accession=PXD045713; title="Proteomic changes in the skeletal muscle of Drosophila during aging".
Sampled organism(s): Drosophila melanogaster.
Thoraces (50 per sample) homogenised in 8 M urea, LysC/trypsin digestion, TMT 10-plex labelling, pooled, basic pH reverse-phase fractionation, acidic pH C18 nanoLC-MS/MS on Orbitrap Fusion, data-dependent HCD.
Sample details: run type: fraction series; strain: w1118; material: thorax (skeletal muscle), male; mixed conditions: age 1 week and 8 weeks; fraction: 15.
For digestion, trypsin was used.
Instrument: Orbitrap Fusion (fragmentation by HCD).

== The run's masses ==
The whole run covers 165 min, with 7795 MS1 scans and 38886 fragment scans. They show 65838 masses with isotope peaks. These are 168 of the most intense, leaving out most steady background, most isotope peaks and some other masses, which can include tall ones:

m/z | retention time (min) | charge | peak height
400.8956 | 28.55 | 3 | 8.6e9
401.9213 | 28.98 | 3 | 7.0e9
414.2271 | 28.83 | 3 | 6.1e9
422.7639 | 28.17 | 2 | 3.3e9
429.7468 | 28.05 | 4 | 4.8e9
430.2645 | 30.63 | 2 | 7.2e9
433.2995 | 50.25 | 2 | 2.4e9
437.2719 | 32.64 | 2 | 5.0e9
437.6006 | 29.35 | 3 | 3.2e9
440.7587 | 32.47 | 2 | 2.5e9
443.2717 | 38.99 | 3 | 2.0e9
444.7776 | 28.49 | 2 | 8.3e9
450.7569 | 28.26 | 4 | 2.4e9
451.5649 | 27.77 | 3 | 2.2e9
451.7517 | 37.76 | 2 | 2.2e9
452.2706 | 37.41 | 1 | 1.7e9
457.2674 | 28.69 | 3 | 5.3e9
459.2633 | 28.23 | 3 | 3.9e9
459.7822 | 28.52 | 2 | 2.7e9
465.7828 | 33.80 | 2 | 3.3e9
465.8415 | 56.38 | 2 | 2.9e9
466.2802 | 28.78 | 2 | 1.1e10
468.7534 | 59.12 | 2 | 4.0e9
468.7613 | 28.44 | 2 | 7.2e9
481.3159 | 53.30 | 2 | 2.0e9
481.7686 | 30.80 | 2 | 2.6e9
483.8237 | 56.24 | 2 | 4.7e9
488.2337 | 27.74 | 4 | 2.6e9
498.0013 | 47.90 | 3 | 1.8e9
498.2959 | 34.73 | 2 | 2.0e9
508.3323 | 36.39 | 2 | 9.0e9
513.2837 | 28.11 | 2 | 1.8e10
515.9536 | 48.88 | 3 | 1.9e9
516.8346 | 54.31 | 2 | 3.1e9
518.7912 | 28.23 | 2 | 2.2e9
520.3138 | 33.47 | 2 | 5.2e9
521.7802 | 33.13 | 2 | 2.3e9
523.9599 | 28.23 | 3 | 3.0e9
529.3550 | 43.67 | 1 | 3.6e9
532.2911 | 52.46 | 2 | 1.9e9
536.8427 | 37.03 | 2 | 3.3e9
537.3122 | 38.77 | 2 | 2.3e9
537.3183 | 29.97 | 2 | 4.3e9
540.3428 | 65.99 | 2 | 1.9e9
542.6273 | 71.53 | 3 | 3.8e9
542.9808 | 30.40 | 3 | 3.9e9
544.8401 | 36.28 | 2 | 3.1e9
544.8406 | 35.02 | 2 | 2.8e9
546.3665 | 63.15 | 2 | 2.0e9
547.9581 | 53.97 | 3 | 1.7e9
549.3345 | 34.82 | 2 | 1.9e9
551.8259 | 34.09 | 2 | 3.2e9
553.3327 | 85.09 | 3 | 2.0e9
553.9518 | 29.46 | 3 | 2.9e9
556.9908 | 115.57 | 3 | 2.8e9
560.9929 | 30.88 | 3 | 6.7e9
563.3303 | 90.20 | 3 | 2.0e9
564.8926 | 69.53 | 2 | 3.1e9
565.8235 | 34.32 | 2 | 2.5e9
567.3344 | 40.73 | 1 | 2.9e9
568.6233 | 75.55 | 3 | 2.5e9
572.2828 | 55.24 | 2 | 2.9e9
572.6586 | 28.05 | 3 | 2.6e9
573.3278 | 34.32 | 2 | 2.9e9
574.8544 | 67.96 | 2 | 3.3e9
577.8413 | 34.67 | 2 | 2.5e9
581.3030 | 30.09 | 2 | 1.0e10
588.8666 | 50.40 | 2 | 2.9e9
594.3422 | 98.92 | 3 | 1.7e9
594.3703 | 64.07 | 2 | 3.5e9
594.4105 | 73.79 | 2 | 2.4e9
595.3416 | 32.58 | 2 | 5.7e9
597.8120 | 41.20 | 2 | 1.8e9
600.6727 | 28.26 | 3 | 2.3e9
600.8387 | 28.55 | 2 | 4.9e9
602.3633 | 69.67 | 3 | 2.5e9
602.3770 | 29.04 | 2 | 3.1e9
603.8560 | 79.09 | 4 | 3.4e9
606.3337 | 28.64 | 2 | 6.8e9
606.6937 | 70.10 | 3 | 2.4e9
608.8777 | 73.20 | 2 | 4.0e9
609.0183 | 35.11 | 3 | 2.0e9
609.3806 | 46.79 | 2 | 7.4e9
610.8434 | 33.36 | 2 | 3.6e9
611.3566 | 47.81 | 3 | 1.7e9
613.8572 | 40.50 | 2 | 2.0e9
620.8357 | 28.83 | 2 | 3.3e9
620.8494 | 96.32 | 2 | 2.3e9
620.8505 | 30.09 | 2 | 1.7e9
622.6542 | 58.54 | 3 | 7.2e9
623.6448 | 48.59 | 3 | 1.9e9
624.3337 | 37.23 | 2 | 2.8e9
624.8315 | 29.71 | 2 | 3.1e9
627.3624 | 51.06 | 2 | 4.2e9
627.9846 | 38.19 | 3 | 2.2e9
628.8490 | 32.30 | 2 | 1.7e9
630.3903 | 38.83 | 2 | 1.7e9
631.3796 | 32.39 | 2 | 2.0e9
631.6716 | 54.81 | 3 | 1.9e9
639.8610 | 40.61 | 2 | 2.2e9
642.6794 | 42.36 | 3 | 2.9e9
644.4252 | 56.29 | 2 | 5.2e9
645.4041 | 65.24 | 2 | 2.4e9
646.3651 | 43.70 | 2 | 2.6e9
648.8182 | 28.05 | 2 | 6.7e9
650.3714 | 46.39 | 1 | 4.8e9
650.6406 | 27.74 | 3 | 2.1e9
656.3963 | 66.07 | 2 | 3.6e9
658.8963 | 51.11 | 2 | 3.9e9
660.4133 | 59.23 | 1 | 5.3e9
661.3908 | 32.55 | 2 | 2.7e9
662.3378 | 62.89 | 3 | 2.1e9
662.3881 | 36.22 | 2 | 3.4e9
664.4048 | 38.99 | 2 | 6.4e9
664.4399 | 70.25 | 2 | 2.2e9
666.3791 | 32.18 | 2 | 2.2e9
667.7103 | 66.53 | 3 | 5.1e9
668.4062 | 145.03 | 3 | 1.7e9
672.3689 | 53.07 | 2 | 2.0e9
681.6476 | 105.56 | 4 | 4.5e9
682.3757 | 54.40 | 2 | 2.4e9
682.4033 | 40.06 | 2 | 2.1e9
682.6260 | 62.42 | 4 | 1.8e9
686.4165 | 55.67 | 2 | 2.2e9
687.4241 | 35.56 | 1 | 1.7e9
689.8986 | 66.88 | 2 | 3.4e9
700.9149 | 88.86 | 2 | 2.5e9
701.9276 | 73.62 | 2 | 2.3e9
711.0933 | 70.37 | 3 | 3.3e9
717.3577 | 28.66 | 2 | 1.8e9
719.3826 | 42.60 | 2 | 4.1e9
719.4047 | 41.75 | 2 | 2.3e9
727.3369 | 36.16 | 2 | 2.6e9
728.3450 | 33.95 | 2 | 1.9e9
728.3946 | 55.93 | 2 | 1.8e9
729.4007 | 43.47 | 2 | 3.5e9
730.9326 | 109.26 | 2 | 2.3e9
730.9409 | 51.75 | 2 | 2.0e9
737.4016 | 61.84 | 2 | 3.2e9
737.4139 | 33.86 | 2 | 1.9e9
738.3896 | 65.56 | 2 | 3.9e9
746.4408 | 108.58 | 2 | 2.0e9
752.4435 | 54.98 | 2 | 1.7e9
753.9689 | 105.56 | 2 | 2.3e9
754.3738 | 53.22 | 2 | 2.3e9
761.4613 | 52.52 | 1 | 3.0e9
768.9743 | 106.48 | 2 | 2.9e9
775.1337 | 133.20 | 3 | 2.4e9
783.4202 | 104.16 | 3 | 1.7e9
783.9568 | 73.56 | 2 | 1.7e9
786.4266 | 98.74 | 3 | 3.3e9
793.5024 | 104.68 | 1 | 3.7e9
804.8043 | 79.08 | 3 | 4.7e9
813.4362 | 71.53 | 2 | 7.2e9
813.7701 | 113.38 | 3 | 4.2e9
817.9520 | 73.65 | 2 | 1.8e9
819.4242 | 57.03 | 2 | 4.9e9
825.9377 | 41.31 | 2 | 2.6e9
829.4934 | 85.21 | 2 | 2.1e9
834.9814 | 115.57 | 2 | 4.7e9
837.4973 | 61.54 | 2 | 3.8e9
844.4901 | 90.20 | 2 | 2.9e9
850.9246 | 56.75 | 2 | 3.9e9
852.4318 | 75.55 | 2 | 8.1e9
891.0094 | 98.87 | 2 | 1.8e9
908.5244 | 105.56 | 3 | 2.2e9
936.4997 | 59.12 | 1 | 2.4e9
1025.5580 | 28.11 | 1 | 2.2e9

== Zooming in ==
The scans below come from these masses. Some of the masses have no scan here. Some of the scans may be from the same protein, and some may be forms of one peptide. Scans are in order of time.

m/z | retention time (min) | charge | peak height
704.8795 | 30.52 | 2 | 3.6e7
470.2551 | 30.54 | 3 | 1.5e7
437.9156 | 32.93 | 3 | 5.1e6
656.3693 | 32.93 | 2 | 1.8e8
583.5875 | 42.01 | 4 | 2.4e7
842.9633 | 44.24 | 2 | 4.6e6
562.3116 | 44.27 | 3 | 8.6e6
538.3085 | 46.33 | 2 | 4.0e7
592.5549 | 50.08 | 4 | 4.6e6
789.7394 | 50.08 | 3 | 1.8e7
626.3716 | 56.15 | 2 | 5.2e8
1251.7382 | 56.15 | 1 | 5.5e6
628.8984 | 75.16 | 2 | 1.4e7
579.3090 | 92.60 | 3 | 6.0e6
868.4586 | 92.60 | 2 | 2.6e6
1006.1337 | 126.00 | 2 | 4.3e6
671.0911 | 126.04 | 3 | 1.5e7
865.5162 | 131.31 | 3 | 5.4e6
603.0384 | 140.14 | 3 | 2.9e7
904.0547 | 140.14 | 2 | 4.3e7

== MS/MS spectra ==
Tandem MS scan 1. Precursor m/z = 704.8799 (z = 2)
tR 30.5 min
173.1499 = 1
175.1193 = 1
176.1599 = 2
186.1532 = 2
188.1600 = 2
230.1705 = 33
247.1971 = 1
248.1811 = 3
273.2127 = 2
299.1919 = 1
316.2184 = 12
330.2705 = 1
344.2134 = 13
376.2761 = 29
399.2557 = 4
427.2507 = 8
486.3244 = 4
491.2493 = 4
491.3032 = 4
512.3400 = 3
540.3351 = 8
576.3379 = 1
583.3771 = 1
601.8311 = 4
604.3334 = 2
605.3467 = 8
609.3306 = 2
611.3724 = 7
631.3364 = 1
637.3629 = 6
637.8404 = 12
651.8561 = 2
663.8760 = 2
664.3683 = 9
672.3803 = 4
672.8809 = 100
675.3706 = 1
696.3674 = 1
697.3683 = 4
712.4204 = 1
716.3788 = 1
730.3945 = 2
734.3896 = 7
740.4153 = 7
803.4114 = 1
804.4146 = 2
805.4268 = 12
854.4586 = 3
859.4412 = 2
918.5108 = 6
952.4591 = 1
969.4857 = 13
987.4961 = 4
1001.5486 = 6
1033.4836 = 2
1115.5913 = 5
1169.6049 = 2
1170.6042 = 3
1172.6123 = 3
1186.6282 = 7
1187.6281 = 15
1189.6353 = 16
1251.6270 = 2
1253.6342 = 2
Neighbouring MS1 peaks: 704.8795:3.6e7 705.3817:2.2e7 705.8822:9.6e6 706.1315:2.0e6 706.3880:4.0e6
Ion assignments:
m/z 376.2761: y1 +K(+229.16)
m/z 491.3032: y2 +D
m/z 605.3467: y3 +N
m/z 734.3896: y4 +E
m/z 805.4268: y5 +A
m/z 918.5108: y6 +L
m/z 344.2134: b1 +(+229.16)-N
m/z 491.2493: b2 +M(+15.99)
m/z 604.3334: b3 +L
m/z 675.3706: b4 +A
m/z 804.4146: b5 +E
m/z 1033.4836: b7 +ND
m/z 716.3788: y4-H2O
m/z 1001.5486: y7-CH4SO
m/z 427.2507: b2-CH4SO
m/z 540.3351: b3-CH4SO
m/z 611.3724: b4-CH4SO
m/z 740.4153: b5-CH4SO
m/z 854.4586: b6-CH4SO
m/z 969.4857: b7-CH4SO
m/z 316.2184: a1
m/z 576.3379: a3
m/z 672.8809: parent-CH4SO++
m/z 696.3674: parent-NH3++
m/z 230.1705: cleaved tag
Sequences that fit:
1) (+229.16)-NM(+15.99)LAENDK(+229.16)	0.99
Source protein: peptidylprolyl isomerase (Fkbp14, Q9XZ54)

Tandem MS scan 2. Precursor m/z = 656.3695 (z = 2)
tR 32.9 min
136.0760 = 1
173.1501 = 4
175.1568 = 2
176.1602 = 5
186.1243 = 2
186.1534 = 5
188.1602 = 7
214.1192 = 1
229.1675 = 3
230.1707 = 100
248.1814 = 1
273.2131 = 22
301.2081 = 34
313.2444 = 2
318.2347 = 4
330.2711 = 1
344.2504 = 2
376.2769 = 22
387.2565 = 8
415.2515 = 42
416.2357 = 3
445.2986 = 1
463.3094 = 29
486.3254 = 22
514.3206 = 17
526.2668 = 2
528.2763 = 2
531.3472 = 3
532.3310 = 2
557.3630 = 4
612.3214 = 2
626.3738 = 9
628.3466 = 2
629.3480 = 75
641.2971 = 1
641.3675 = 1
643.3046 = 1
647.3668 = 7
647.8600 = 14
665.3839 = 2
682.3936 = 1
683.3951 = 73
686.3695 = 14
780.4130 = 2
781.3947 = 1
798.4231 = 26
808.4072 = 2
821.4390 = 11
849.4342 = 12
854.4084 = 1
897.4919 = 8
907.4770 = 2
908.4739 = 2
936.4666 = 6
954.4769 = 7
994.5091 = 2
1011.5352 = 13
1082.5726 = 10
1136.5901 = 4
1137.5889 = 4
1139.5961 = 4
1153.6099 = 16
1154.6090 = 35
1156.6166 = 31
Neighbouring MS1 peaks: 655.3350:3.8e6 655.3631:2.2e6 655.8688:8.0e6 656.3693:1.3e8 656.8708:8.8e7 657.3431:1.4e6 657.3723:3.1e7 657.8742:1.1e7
Ion assignments:
m/z 376.2769: y1 +K(+229.16)
m/z 463.3094: y2 +S
m/z 626.3738: y3 +Y
m/z 683.3951: y4 +G
m/z 798.4231: y5 +D
m/z 897.4919: y6 +V
m/z 1011.5352: y7 +N
m/z 301.2081: b1 +(+229.16)-A
m/z 415.2515: b2 +N
m/z 514.3206: b3 +V
m/z 629.3480: b4 +D
m/z 686.3695: b5 +G
m/z 849.4342: b6 +Y
m/z 936.4666: b7 +S
m/z 445.2986: y2-H2O
m/z 665.3839: y4-H2O
m/z 780.4130: y5-H2O
m/z 781.3947: y5-NH3
m/z 994.5091: y7-NH3
m/z 612.3214: b4-NH3
m/z 273.2131: a1
m/z 387.2565: a2
m/z 486.3254: a3
m/z 821.4390: a6
m/z 908.4739: a7
m/z 647.3668: parent-H2O++
m/z 647.8600: parent-NH3++
m/z 186.1243: int NV-CO
m/z 214.1192: int NV
m/z 136.0760: immonium Y
m/z 230.1707: cleaved tag
Sequences that fit:
1) (+229.16)-ANVDGYSK(+229.16)	0.99
Source protein: GH10454p (Dmel\CG10562, Q961Q8)

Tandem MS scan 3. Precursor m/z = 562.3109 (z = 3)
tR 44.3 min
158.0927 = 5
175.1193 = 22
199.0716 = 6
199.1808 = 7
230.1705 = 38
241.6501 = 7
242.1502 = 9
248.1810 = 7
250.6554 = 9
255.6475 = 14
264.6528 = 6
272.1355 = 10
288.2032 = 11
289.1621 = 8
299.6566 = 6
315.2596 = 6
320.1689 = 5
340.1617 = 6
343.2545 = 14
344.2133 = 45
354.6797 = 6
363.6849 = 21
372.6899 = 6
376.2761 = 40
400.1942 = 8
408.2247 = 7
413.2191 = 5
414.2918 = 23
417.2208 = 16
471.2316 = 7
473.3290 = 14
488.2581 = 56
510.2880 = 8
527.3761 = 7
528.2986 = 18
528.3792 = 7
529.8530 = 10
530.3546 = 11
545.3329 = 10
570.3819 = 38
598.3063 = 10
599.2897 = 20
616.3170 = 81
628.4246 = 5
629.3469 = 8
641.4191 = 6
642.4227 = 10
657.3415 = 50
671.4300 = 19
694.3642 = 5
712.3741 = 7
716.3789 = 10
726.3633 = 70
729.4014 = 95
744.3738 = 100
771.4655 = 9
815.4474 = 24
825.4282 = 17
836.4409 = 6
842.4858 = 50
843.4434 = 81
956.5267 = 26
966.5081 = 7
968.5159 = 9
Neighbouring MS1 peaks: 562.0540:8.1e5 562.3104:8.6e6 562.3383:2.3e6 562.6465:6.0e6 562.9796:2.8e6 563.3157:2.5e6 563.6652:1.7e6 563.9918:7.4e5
Ion assignments:
m/z 175.1193: y1 +R
m/z 289.1621: y2 +N
m/z 417.2208: y3 +Q
m/z 488.2581: y4 +A
m/z 616.3170: y5 +Q
m/z 729.4014: y6 +L
m/z 842.4858: y7 +I
m/z 344.2133: b1 +(+229.16)-N
m/z 528.2986: b3 +PS
m/z 657.3415: b4 +E
m/z 744.3738: b5 +S
m/z 843.4434: b6 +V
m/z 956.5267: b7 +I
m/z 158.0927: y1-NH3
m/z 272.1355: y2-NH3
m/z 400.1942: y3-NH3
m/z 471.2316: y4-NH3
m/z 599.2897: y5-NH3
m/z 712.3741: y6-NH3
m/z 510.2880: b3-H2O
m/z 726.3633: b5-H2O
m/z 825.4282: b6-H2O
m/z 629.3469: a4
m/z 716.3789: a5
m/z 815.4474: a6
m/z 242.1502: int LQ
m/z 230.1705: cleaved tag
Sequences that fit:
1) (+229.16)-NPSESVILQAQNR	0.99
Source protein: Multiple inositol polyphosphate phosphatase 1 (Mipp2, O96420)

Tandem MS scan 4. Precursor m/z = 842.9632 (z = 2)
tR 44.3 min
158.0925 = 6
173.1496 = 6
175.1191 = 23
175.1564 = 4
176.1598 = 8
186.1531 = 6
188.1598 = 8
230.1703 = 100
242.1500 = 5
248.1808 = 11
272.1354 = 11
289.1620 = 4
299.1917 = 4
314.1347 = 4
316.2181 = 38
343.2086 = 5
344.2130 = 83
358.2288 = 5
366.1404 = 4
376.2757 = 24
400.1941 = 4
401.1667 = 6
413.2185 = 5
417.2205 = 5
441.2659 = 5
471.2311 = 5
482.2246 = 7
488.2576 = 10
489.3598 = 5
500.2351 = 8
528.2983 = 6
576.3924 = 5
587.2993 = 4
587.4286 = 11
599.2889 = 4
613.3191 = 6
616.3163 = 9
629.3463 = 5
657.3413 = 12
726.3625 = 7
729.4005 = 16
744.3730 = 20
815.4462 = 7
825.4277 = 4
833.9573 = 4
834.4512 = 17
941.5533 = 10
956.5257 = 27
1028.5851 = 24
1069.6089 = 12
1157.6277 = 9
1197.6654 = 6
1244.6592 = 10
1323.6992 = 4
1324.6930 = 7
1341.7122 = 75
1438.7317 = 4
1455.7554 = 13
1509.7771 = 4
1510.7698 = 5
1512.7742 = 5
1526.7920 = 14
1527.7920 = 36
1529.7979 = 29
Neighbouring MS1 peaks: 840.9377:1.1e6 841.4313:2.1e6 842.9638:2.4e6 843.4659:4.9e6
The same neutral mass as scan 3, at another charge and at about the same time. Shared peaks include scan 3's b5, b7, y1, y2, y3, y4, y5 and y6.
Ion assignments:
m/z 175.1191: y1 +R
m/z 289.1620: y2 +N
m/z 417.2205: y3 +Q
m/z 488.2576: y4 +A
m/z 616.3163: y5 +Q
m/z 729.4005: y6 +L
m/z 941.5533: y8 +VI
m/z 1028.5851: y9 +S
m/z 1157.6277: y10 +E
m/z 1244.6592: y11 +S
m/z 1341.7122: y12 +P
m/z 344.2130: b1 +(+229.16)-N
m/z 441.2659: b2 +P
m/z 528.2983: b3 +S
m/z 657.3413: b4 +E
m/z 744.3730: b5 +S
m/z 956.5257: b7 +VI
m/z 1069.6089: b8 +L
m/z 1197.6654: b9 +Q
m/z 158.0925: y1-NH3
m/z 272.1354: y2-NH3
m/z 400.1941: y3-NH3
m/z 471.2311: y4-NH3
m/z 599.2889: y5-NH3
m/z 1323.6992: y12-H2O
m/z 1324.6930: y12-NH3
m/z 726.3625: b5-H2O
m/z 825.4277: b6-H2O
m/z 316.2181: a1
m/z 629.3463: a4
m/z 833.9573: parent-H2O++
m/z 834.4512: parent-NH3++
m/z 242.1500: int LQ
m/z 314.1347: int PSE
m/z 401.1667: int PSES
m/z 500.2351: int PSESV
m/z 613.3191: int PSESVI
m/z 230.1703: cleaved tag
Sequences that fit:
1) (+229.16)-NPSESVILQAQNR	0.99
Source protein: Multiple inositol polyphosphate phosphatase 1 (Mipp2, O96420)

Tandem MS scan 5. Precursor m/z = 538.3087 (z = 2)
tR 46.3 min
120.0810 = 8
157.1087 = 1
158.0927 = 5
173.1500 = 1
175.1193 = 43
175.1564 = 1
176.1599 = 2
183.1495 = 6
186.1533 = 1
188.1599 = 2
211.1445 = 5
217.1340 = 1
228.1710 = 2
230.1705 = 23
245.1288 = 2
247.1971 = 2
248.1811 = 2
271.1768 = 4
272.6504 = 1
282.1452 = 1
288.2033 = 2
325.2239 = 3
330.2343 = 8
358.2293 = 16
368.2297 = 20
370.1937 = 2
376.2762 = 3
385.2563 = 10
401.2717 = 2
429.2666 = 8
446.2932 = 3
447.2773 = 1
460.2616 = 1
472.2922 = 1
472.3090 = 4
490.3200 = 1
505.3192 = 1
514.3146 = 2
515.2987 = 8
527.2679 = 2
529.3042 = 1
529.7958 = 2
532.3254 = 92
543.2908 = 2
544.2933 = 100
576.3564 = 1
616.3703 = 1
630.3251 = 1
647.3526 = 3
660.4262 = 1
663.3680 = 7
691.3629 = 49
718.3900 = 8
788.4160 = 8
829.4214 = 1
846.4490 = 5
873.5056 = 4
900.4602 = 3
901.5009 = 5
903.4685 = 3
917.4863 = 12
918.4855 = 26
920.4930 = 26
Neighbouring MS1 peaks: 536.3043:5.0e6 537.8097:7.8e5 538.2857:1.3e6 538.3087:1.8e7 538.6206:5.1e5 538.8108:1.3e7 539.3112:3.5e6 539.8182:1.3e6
Ion assignments:
m/z 175.1193: y1 +R
m/z 288.2033: y2 +L
m/z 385.2563: y3 +P
m/z 532.3254: y4 +F
m/z 647.3526: y5 +D
m/z 718.3900: y6 +A
m/z 358.2293: b1 +(+229.16)-Q
m/z 429.2666: b2 +A
m/z 544.2933: b3 +D
m/z 691.3629: b4 +F
m/z 788.4160: b5 +P
m/z 901.5009: b6 +L
m/z 157.1087: y1-H2O
m/z 158.0927: y1-NH3
m/z 271.1768: y2-NH3
m/z 368.2297: y3-NH3
m/z 514.3146: y4-H2O
m/z 515.2987: y4-NH3
m/z 630.3251: y5-NH3
m/z 527.2679: b3-NH3
m/z 330.2343: a1
m/z 401.2717: a2
m/z 663.3680: a4
m/z 873.5056: a6
m/z 529.3042: parent-H2O++
m/z 529.7958: parent-NH3++
m/z 183.1495: int PL-CO
m/z 211.1445: int PL
m/z 217.1340: int FP-CO
m/z 245.1288: int FP
m/z 120.0810: immonium F
m/z 230.1705: cleaved tag
Sequences that fit:
1) (+229.16)-QADFPLR	0.99
Source protein: IGF-II mRNA-binding protein, isoform L (Imp, M9NF14)

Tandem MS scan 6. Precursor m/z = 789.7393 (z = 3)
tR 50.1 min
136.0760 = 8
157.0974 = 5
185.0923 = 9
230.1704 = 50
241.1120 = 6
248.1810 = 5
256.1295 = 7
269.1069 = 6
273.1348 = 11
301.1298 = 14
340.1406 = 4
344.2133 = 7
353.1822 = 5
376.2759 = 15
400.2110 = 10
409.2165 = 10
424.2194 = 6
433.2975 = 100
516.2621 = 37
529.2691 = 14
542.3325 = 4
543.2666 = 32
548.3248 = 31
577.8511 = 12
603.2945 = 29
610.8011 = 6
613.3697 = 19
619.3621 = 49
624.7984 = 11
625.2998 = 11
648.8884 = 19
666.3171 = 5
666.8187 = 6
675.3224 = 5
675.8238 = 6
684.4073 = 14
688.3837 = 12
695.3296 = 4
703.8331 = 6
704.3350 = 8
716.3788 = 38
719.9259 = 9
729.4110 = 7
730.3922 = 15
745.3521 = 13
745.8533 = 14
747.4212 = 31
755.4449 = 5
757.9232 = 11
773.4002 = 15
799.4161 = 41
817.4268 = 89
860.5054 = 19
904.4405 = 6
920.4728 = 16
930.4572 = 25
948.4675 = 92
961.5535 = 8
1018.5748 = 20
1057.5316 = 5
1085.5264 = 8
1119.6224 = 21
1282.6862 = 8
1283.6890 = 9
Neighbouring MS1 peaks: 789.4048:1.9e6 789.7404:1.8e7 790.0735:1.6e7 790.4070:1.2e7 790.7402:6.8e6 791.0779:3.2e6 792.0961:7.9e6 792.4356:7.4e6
Ion assignments:
m/z 376.2759: y1 +K(+229.16)
m/z 433.2975: y2 +G
m/z 548.3248: y3 +D
m/z 619.3621: y4 +A
m/z 747.4212: y5 +Q
m/z 860.5054: y6 +L
m/z 961.5535: y7 +T
m/z 1018.5748: y8 +G
m/z 1119.6224: y9 +T
m/z 1282.6862: y10 +Y
m/z 344.2133: b1 +(+229.16)-N
m/z 516.2621: b3 +GD
m/z 603.2945: b4 +S
m/z 716.3788: b5 +L
m/z 817.4268: b6 +T
m/z 948.4675: b7 +M
m/z 1085.5264: b8 +H
m/z 543.2666: b8++
m/z 624.7984: b9++ +Y
m/z 675.3224: b10++ +T
m/z 703.8331: b11++ +G
m/z 729.4110: y5-H2O
m/z 730.3922: y5-NH3
m/z 799.4161: b6-H2O
m/z 930.4572: b7-H2O
m/z 666.3171: b10-H2O++
m/z 745.3521: b12-H2O++
m/z 688.3837: a5
m/z 920.4728: a7
m/z 1057.5316: a8
m/z 241.1120: int MH-CO
m/z 269.1069: int MH
m/z 273.1348: int HY-CO
m/z 301.1298: int HY
m/z 136.0760: immonium Y
m/z 230.1704: cleaved tag
m/z 625.2998: b9++ M+1
m/z 666.8187: b10-H2O++ M+1
m/z 675.8238: b10++ M+1
m/z 704.3350: b11++ M+1
m/z 745.8533: b12-H2O++ M+1
m/z 1283.6890: y10 M+1
Sequences that fit:
1) (+229.16)-NGDSLTMHYTGTLQADGK(+229.16)	0.99
Source protein: peptidylprolyl isomerase (Fkbp14, Q9XZ54)

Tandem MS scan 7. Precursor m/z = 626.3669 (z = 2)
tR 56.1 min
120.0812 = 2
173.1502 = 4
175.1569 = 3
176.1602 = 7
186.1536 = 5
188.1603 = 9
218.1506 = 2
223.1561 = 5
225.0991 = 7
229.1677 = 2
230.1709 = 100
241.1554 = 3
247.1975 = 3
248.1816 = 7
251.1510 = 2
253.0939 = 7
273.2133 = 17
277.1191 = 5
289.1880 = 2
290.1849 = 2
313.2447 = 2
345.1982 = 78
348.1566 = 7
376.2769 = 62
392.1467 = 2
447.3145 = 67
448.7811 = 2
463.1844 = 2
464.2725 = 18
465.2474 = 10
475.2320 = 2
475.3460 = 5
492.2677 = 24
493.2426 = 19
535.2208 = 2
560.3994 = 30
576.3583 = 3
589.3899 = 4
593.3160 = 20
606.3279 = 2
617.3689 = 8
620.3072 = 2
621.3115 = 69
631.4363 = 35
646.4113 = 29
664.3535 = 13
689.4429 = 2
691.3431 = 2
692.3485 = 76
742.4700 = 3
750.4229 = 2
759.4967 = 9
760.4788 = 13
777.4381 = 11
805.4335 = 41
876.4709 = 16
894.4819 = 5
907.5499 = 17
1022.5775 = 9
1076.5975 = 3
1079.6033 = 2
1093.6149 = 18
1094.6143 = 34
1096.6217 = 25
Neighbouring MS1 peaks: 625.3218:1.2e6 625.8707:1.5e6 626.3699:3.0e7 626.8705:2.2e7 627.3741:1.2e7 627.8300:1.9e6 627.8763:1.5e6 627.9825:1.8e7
Ion assignments:
m/z 376.2769: y1 +K(+229.16)
m/z 447.3145: y2 +A
m/z 560.3994: y3 +I
m/z 631.4363: y4 +A
m/z 760.4788: y5 +E
m/z 907.5499: y6 +F
m/z 345.1982: b1 +(+229.16)-D
m/z 492.2677: b2 +F
m/z 621.3115: b3 +E
m/z 692.3485: b4 +A
m/z 805.4335: b5 +I
m/z 876.4709: b6 +A
m/z 742.4700: y5-H2O
m/z 464.2725: a2
m/z 593.3160: a3
m/z 664.3535: a4
m/z 777.4381: a5
m/z 617.3689: parent-H2O++
m/z 277.1191: int FE
m/z 348.1566: int FEA
m/z 120.0812: immonium F
m/z 230.1709: cleaved tag
Sequences that fit:
1) (+229.16)-DFEAIAK(+229.16)	0.90
Source protein: Trifunctional purine biosynthetic protein adenosine-3 (ade3-RA, F3YDH3)

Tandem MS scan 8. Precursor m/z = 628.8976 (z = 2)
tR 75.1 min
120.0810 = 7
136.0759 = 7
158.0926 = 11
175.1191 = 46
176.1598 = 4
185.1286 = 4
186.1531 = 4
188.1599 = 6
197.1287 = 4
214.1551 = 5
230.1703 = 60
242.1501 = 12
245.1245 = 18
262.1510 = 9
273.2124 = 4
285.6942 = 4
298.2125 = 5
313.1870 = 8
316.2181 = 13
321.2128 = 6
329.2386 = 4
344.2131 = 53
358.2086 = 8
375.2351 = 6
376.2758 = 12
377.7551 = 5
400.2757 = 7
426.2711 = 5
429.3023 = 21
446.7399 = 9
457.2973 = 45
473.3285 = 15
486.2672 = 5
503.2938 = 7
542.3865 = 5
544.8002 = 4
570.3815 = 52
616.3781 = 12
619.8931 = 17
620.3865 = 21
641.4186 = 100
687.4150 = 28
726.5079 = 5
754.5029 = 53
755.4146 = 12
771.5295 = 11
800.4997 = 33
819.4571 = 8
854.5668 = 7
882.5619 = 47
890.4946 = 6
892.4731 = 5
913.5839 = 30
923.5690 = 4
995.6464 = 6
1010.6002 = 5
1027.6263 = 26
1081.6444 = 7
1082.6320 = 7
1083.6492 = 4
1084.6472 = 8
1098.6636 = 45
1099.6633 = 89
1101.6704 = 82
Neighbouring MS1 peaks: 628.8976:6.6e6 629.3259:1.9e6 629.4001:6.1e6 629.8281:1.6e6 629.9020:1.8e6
Ion assignments:
m/z 175.1191: y1 +R
m/z 262.1510: y2 +S
m/z 375.2351: y3 +I
m/z 503.2938: y4 +Q
m/z 616.3781: y5 +L
m/z 687.4150: y6 +A
m/z 800.4997: y7 +L
m/z 913.5839: y8 +L
m/z 344.2131: b1 +(+229.16)-N
m/z 457.2973: b2 +L
m/z 570.3815: b3 +L
m/z 641.4186: b4 +A
m/z 754.5029: b5 +L
m/z 882.5619: b6 +Q
m/z 995.6464: b7 +I
m/z 158.0926: y1-NH3
m/z 245.1245: y2-NH3
m/z 358.2086: y3-NH3
m/z 486.2672: y4-NH3
m/z 316.2181: a1
m/z 429.3023: a2
m/z 542.3865: a3
m/z 726.5079: a5
m/z 854.5668: a6
m/z 619.8931: parent-H2O++
m/z 620.3865: parent-NH3++
m/z 185.1286: int LA
m/z 214.1551: int LQ-CO
m/z 242.1501: int LQ
m/z 298.2125: int LLA
m/z 313.1870: int ALQ
m/z 426.2711: int LALQ
m/z 230.1703: cleaved tag
Sequences that fit:
1) (+229.16)-NLLALQISR	0.99
Source protein: Carboxypeptidase D (svr, P42787)

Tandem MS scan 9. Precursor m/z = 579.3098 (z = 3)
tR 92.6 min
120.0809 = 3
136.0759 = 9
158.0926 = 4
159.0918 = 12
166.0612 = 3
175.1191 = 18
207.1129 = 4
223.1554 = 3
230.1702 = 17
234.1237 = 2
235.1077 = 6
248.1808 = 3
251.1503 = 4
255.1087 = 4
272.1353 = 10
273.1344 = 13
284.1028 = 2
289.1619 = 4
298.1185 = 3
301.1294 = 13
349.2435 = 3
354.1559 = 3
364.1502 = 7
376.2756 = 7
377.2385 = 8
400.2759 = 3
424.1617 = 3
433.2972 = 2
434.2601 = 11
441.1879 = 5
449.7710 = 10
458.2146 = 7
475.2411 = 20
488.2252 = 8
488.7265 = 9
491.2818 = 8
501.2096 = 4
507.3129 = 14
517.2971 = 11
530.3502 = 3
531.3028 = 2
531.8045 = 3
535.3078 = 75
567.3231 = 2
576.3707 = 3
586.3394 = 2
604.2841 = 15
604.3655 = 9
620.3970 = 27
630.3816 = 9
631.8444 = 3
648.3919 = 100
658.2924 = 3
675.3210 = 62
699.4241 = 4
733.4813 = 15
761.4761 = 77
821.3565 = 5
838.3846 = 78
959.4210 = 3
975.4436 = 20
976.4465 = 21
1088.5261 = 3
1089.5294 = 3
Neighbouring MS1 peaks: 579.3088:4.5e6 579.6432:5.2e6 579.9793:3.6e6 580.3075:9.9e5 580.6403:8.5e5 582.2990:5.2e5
Ion assignments:
m/z 175.1191: y1 +R
m/z 289.1619: y2 +N
m/z 475.2411: y3 +W
m/z 604.2841: y4 +E
m/z 675.3210: y5 +A
m/z 838.3846: y6 +Y
m/z 975.4436: y7 +H
m/z 488.2252: y7++
m/z 1088.5261: y8 +L
m/z 377.2385: b1 +(+229.16)-F
m/z 434.2601: b2 +G
m/z 535.3078: b3 +T
m/z 648.3919: b4 +L
m/z 761.4761: b5 +L
m/z 449.7710: b6++ +H
m/z 531.3028: b7++ +Y
m/z 158.0926: y1-NH3
m/z 272.1353: y2-NH3
m/z 458.2146: y3-NH3
m/z 658.2924: y5-NH3
m/z 821.3565: y6-NH3
m/z 517.2971: b3-H2O
m/z 630.3816: b4-H2O
m/z 349.2435: a1
m/z 507.3129: a3
m/z 620.3970: a4
m/z 733.4813: a5
m/z 207.1129: int YA-CO
m/z 223.1554: int LH-CO
m/z 235.1077: int YA
m/z 251.1503: int LH
m/z 273.1344: int HY-CO
m/z 301.1294: int HY
m/z 364.1502: int YAE
m/z 501.2096: int HYAE
m/z 120.0809: immonium F
m/z 136.0759: immonium Y
m/z 159.0918: immonium W
m/z 230.1702: cleaved tag
m/z 488.7265: y7++ M+1
m/z 976.4465: y7 M+1
m/z 1089.5294: y8 M+1
Sequences that fit:
1) (+229.16)-FGTLLHYAEWNR	0.99
Source protein: Trafficking protein particle complex subunit (Bet5, Q9VA95)

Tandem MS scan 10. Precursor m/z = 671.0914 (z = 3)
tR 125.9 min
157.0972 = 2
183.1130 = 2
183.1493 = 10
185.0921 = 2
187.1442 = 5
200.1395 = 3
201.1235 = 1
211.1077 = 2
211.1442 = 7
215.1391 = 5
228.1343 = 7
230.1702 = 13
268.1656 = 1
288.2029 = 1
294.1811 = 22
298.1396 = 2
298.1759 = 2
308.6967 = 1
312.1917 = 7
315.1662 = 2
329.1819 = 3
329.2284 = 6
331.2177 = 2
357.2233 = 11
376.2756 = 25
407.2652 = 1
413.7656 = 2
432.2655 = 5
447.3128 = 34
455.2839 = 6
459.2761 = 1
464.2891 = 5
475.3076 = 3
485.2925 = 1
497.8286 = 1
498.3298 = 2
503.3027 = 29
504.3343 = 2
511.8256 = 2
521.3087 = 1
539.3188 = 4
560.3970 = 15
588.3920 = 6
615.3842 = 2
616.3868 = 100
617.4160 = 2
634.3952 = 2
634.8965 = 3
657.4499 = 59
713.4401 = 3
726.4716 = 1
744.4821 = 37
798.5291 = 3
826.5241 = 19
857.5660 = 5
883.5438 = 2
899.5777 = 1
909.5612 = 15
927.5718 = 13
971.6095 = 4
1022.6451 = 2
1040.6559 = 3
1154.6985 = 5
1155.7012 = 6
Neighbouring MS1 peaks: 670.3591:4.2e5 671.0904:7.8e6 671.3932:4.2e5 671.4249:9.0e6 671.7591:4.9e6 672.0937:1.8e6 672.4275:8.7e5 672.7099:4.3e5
Ion assignments:
m/z 376.2756: y1 +K(+229.16)
m/z 447.3128: y2 +A
m/z 560.3970: y3 +L
m/z 657.4499: y4 +P
m/z 329.2284: y4++
m/z 744.4821: y5 +S
m/z 857.5660: y6 +I
m/z 971.6095: y7 +N
m/z 331.2177: b1 +(+229.16)-T
m/z 432.2655: b2 +T
m/z 503.3027: b3 +A
m/z 616.3868: b4 +L
m/z 713.4401: b5 +P
m/z 826.5241: b6 +L
m/z 927.5718: b7 +T
m/z 1040.6559: b8 +L
m/z 1154.6985: b9 +N
m/z 726.4716: y5-H2O
m/z 485.2925: b3-H2O
m/z 909.5612: b7-H2O
m/z 1022.6451: b8-H2O
m/z 475.3076: a3
m/z 588.3920: a4
m/z 798.5291: a6
m/z 899.5777: a7
m/z 157.0972: int SP-CO
m/z 183.1130: int IS-H2O
m/z 183.1493: int LP-CO
m/z 185.0921: int SP
m/z 187.1442: int LT-CO
m/z 200.1395: int LN-CO
m/z 201.1235: int IS
m/z 211.1442: int LP
m/z 215.1391: int LT
m/z 228.1343: int LN
m/z 294.1811: int PLT-H2O
m/z 298.1759: int ISP
m/z 312.1917: int PLT
m/z 315.1662: int NIS
m/z 329.1819: int TLN
m/z 539.3188: int PLTLN
m/z 230.1702: cleaved tag
m/z 1155.7012: b9 M+1
Sequences that fit:
1) (+229.16)-TTALPLTLNISPLAK(+229.16)	0.99
Source protein: Secretory 24CD, isoform C (Sec24CD, M9PC99)

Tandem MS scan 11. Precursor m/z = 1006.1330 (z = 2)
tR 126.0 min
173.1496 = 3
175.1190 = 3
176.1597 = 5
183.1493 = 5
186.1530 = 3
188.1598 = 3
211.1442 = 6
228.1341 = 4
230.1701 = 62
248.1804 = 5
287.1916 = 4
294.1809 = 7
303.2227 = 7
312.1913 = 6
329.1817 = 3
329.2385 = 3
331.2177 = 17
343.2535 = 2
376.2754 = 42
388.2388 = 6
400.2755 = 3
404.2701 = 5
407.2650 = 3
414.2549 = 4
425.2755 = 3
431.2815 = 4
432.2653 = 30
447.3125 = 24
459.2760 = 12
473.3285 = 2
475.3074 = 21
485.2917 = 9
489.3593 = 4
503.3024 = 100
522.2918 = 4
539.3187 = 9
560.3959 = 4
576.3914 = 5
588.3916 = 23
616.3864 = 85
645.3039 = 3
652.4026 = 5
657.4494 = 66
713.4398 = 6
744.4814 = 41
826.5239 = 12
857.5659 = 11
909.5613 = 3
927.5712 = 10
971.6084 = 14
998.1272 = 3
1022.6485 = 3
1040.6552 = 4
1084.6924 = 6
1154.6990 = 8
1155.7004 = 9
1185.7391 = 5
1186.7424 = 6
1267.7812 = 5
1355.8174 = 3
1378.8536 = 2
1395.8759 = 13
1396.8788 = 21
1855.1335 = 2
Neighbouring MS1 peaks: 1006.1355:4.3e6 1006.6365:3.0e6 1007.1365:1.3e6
Same neutral mass as scan 10, at another charge and at about the same time. Recurring here: that scan's b9, y1, y2, y3, y4, y5, y6 and y7.
Ion assignments:
m/z 376.2754: y1 +K(+229.16)
m/z 447.3125: y2 +A
m/z 560.3959: y3 +L
m/z 657.4494: y4 +P
m/z 744.4814: y5 +S
m/z 857.5659: y6 +I
m/z 971.6084: y7 +N
m/z 1084.6924: y8 +L
m/z 1185.7391: y9 +T
m/z 1395.8759: y11 +PL
m/z 331.2177: b1 +(+229.16)-T
m/z 432.2653: b2 +T
m/z 503.3024: b3 +A
m/z 616.3864: b4 +L
m/z 713.4398: b5 +P
m/z 826.5239: b6 +L
m/z 927.5712: b7 +T
m/z 1040.6552: b8 +L
m/z 1154.6990: b9 +N
m/z 1267.7812: b10 +I
m/z 1378.8536: y11-NH3
m/z 414.2549: b2-H2O
m/z 485.2917: b3-H2O
m/z 909.5613: b7-H2O
m/z 1022.6485: b8-H2O
m/z 303.2227: a1
m/z 404.2701: a2
m/z 475.3074: a3
m/z 588.3916: a4
m/z 183.1493: int LP-CO
m/z 211.1442: int LP
m/z 228.1341: int LN
m/z 294.1809: int PLT-H2O
m/z 312.1913: int PLT
m/z 329.1817: int TLN
m/z 425.2755: int LPLT
m/z 539.3187: int PLTLN
m/z 652.4026: int PLTLNI
m/z 230.1701: cleaved tag
m/z 1155.7004: b9 M+1
m/z 1186.7424: y9 M+1
m/z 1396.8788: y11 M+1
Sequences that fit:
1) (+229.16)-TTALPLTLNISPLAK(+229.16)	0.99
Source protein: Secretory 24CD, isoform C (Sec24CD, M9PC99)

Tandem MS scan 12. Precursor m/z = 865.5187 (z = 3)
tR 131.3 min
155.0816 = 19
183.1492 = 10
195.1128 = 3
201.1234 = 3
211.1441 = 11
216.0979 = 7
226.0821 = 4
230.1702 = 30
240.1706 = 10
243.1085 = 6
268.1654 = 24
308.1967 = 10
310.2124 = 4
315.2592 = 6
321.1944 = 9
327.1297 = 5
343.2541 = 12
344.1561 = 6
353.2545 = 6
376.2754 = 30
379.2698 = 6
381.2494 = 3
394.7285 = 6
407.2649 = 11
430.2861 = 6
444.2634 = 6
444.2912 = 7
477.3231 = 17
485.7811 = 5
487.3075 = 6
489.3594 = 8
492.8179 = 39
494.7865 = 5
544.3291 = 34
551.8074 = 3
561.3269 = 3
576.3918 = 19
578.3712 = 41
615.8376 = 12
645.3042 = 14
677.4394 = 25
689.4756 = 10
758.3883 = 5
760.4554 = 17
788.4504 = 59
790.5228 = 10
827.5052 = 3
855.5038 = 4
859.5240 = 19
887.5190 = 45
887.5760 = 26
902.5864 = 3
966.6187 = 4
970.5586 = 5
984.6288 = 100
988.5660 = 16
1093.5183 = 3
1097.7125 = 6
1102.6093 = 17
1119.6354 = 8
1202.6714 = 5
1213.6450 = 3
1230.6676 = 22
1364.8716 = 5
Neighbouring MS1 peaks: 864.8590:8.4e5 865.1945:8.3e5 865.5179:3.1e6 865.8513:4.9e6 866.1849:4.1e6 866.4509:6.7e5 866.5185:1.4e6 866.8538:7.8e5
Ion assignments:
m/z 376.2754: y1 +K(+229.16)
m/z 477.3231: y2 +T
m/z 578.3712: y3 +T
m/z 677.4394: y4 +V
m/z 790.5228: y5 +L
m/z 887.5760: y6 +P
m/z 444.2912: y6++
m/z 984.6288: y7 +P
m/z 492.8179: y7++
m/z 1097.7125: y8 +L
m/z 1364.8716: y11 +PGL
m/z 343.2541: b1 +(+229.16)-L
m/z 430.2861: b2 +S
m/z 487.3075: b3 +G
m/z 544.3291: b4 +G
m/z 788.4504: b6 +PF
m/z 887.5190: b7 +V
m/z 988.5660: b8 +T
m/z 1102.6093: b9 +N
m/z 1230.6676: b10 +Q
m/z 966.6187: y7-H2O
m/z 970.5586: b8-H2O
m/z 1213.6450: b10-NH3
m/z 315.2592: a1
m/z 760.4554: a6
m/z 859.5240: a7
m/z 1202.6714: a10
m/z 155.0816: int GP
m/z 183.1492: int LP-CO
m/z 195.1128: int PP
m/z 201.1234: int VT
m/z 211.1441: int LP
m/z 216.0979: int TN
m/z 243.1085: int NQ
m/z 268.1654: int PGL
m/z 308.1967: int LPP
m/z 310.2124: int PLV
m/z 344.1561: int TNQ
m/z 381.2494: int PGLL
m/z 407.2649: int PPLV
m/z 230.1702: cleaved tag
Sequences that fit:
1) (+229.16)-LSGGPFVTNQPGLLPPLVTTK(+229.16)	0.99
Source protein: Secretory 24CD, isoform C (Sec24CD, M9PC99)

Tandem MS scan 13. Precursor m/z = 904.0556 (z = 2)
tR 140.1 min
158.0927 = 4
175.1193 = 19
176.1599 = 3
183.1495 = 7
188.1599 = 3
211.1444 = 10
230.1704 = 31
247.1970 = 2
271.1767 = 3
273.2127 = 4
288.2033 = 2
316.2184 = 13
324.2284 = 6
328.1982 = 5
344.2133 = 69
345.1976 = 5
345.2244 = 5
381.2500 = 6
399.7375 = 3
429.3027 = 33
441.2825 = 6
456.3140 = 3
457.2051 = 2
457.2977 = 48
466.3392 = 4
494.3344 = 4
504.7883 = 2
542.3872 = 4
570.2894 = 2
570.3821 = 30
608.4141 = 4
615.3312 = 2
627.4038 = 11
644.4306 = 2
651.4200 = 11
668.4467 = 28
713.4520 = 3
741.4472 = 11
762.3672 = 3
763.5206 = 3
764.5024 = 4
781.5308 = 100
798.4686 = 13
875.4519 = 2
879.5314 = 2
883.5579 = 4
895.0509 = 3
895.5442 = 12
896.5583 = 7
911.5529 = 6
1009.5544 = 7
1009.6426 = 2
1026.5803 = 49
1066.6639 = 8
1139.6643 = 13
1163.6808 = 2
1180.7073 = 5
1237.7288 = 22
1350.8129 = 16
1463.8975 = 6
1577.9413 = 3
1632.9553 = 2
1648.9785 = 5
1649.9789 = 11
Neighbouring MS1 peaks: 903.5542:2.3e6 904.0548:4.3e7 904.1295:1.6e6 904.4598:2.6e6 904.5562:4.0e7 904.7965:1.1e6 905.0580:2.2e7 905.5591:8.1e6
Ion assignments:
m/z 175.1193: y1 +R
m/z 288.2033: y2 +L
m/z 345.2244: y3 +G
m/z 668.4467: y6 +PLL
m/z 781.5308: y7 +I
m/z 896.5583: y8 +D
m/z 1009.6426: y9 +I
m/z 1066.6639: y10 +G
m/z 1180.7073: y11 +N
m/z 1237.7288: y12 +G
m/z 1350.8129: y13 +L
m/z 1463.8975: y14 +I
m/z 344.2133: b1 +(+229.16)-N
m/z 457.2977: b2 +I
m/z 570.3821: b3 +L
m/z 627.4038: b4 +G
m/z 741.4472: b5 +N
m/z 798.4686: b6 +G
m/z 911.5529: b7 +I
m/z 1026.5803: b8 +D
m/z 1139.6643: b9 +I
m/z 158.0927: y1-NH3
m/z 271.1767: y2-NH3
m/z 328.1982: y3-NH3
m/z 441.2825: y4-NH3
m/z 651.4200: y6-NH3
m/z 764.5024: y7-NH3
m/z 879.5314: y8-NH3
m/z 1163.6808: y11-NH3
m/z 1009.5544: b8-NH3
m/z 316.2184: a1
m/z 429.3027: a2
m/z 542.3872: a3
m/z 713.4520: a5
m/z 883.5579: a7
m/z 895.0509: parent-H2O++
m/z 895.5442: parent-NH3++
m/z 183.1495: int IP-CO
m/z 211.1444: int IP
m/z 324.2284: int IPL
m/z 381.2500: int PLLG
m/z 494.3344: int PLLGL
m/z 230.1704: cleaved tag
Sequences that fit:
1) (+229.16)-NILGNGIDIPLLGLR	0.99
Source protein: Choline O-acetyltransferase (ChAT, P07668)

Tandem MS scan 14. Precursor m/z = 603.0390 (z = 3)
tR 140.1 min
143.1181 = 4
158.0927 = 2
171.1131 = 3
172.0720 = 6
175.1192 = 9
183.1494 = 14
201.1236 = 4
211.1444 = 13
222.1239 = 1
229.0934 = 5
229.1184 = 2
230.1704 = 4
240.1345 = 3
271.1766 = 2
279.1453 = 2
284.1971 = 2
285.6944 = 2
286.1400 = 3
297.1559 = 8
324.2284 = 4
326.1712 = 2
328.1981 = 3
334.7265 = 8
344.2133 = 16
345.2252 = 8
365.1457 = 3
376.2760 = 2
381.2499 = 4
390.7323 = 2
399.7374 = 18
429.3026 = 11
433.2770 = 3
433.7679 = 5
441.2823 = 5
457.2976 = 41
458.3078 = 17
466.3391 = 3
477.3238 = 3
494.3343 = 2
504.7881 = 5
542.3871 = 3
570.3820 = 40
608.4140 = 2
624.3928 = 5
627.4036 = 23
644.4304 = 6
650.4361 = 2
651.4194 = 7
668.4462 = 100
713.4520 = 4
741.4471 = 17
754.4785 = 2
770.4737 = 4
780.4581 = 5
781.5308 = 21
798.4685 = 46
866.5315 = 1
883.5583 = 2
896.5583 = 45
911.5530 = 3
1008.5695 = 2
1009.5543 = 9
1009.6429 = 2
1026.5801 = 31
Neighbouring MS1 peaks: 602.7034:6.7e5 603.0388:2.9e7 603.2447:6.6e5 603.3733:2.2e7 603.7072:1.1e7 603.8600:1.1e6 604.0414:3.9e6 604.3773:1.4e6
The same neutral mass as scan 13, in a different charge state and at about the same time. Recurring here: that scan's b7, b8, y1, y3, y6, y7, y8 and y9.
Ion assignments:
m/z 175.1192: y1 +R
m/z 345.2252: y3 +GL
m/z 458.3078: y4 +L
m/z 668.4462: y6 +PL
m/z 334.7265: y6++
m/z 781.5308: y7 +I
m/z 896.5583: y8 +D
m/z 1009.6429: y9 +I
m/z 344.2133: b1 +(+229.16)-N
m/z 457.2976: b2 +I
m/z 570.3820: b3 +L
m/z 627.4036: b4 +G
m/z 741.4471: b5 +N
m/z 798.4685: b6 +G
m/z 911.5530: b7 +I
m/z 1026.5801: b8 +D
m/z 158.0927: y1-NH3
m/z 271.1766: y2-NH3
m/z 328.1981: y3-NH3
m/z 441.2823: y4-NH3
m/z 651.4194: y6-NH3
m/z 780.4581: b6-H2O
m/z 1008.5695: b8-H2O
m/z 1009.5543: b8-NH3
m/z 429.3026: a2
m/z 542.3871: a3
m/z 713.4520: a5
m/z 770.4737: a6
m/z 883.5583: a7
m/z 143.1181: int LG-CO
m/z 171.1131: int LG
m/z 172.0720: int GN
m/z 183.1494: int IP-CO
m/z 201.1236: int ID-CO
m/z 211.1444: int IP
m/z 229.0934: int GNG
m/z 229.1184: int ID
m/z 284.1971: int ILG
m/z 286.1400: int GID
m/z 324.2284: int IPL
m/z 326.1712: int DIP
m/z 381.2499: int PLLG
m/z 494.3343: int PLLGL
m/z 230.1704: cleaved tag
Sequences that fit:
1) (+229.16)-NILGNGIDIPLLGLR	0.99
Source protein: Choline O-acetyltransferase (ChAT, P07668)

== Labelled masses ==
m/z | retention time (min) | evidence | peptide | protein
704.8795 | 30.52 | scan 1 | (+229.16)-NM(+15.99)LAENDK(+229.16) | Fkbp14
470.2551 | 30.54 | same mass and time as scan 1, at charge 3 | (+229.16)-NM(+15.99)LAENDK(+229.16) | Fkbp14
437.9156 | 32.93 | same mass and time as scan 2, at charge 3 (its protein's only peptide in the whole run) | (+229.16)-ANVDGYSK(+229.16) | GH10454p (Q961Q8) (rests on one peptide)
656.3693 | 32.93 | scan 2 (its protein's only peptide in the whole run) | (+229.16)-ANVDGYSK(+229.16) | GH10454p (Q961Q8) (rests on one peptide)
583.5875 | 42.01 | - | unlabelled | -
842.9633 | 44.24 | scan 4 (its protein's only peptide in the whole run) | (+229.16)-NPSESVILQAQNR | Mipp2 (rests on one peptide)
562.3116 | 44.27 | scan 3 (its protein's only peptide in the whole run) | (+229.16)-NPSESVILQAQNR | Mipp2 (rests on one peptide)
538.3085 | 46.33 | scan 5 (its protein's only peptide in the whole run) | (+229.16)-QADFPLR | Imp (rests on one peptide)
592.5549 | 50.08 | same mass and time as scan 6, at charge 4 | (+229.16)-NGDSLTMHYTGTLQADGK(+229.16) | Fkbp14
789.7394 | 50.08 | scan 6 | (+229.16)-NGDSLTMHYTGTLQADGK(+229.16) | Fkbp14
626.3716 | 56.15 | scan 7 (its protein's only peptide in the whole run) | (+229.16)-DFEAIAK(+229.16) | ade3-RA (rests on one peptide)
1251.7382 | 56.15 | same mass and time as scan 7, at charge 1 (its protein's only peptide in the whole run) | (+229.16)-DFEAIAK(+229.16) | ade3-RA (rests on one peptide)
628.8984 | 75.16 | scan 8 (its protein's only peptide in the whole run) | (+229.16)-NLLALQISR | svr (rests on one peptide)
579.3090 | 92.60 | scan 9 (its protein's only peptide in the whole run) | (+229.16)-FGTLLHYAEWNR | Bet5 (rests on one peptide)
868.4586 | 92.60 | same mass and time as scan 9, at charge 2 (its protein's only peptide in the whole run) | (+229.16)-FGTLLHYAEWNR | Bet5 (rests on one peptide)
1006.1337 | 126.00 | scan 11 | (+229.16)-TTALPLTLNISPLAK(+229.16) | Sec24CD
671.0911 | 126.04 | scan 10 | (+229.16)-TTALPLTLNISPLAK(+229.16) | Sec24CD
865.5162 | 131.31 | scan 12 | (+229.16)-LSGGPFVTNQPGLLPPLVTTK(+229.16) | Sec24CD
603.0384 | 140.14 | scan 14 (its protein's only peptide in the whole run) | (+229.16)-NILGNGIDIPLLGLR | ChAT (rests on one peptide)
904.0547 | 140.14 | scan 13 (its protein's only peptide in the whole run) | (+229.16)-NILGNGIDIPLLGLR | ChAT (rests on one peptide)

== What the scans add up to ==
- Scans 1 and 6: 2 peptides of peptidylprolyl isomerase (Fkbp14, Q9XZ54). These scans cover residues 83-100 and 219-226 of its 256 residues.
- Scans 10, 11 and 12: 2 peptides of Secretory 24CD, isoform C (Sec24CD, M9PC99). These scans cover residues 440-460 and 490-504 of its 1231 residues.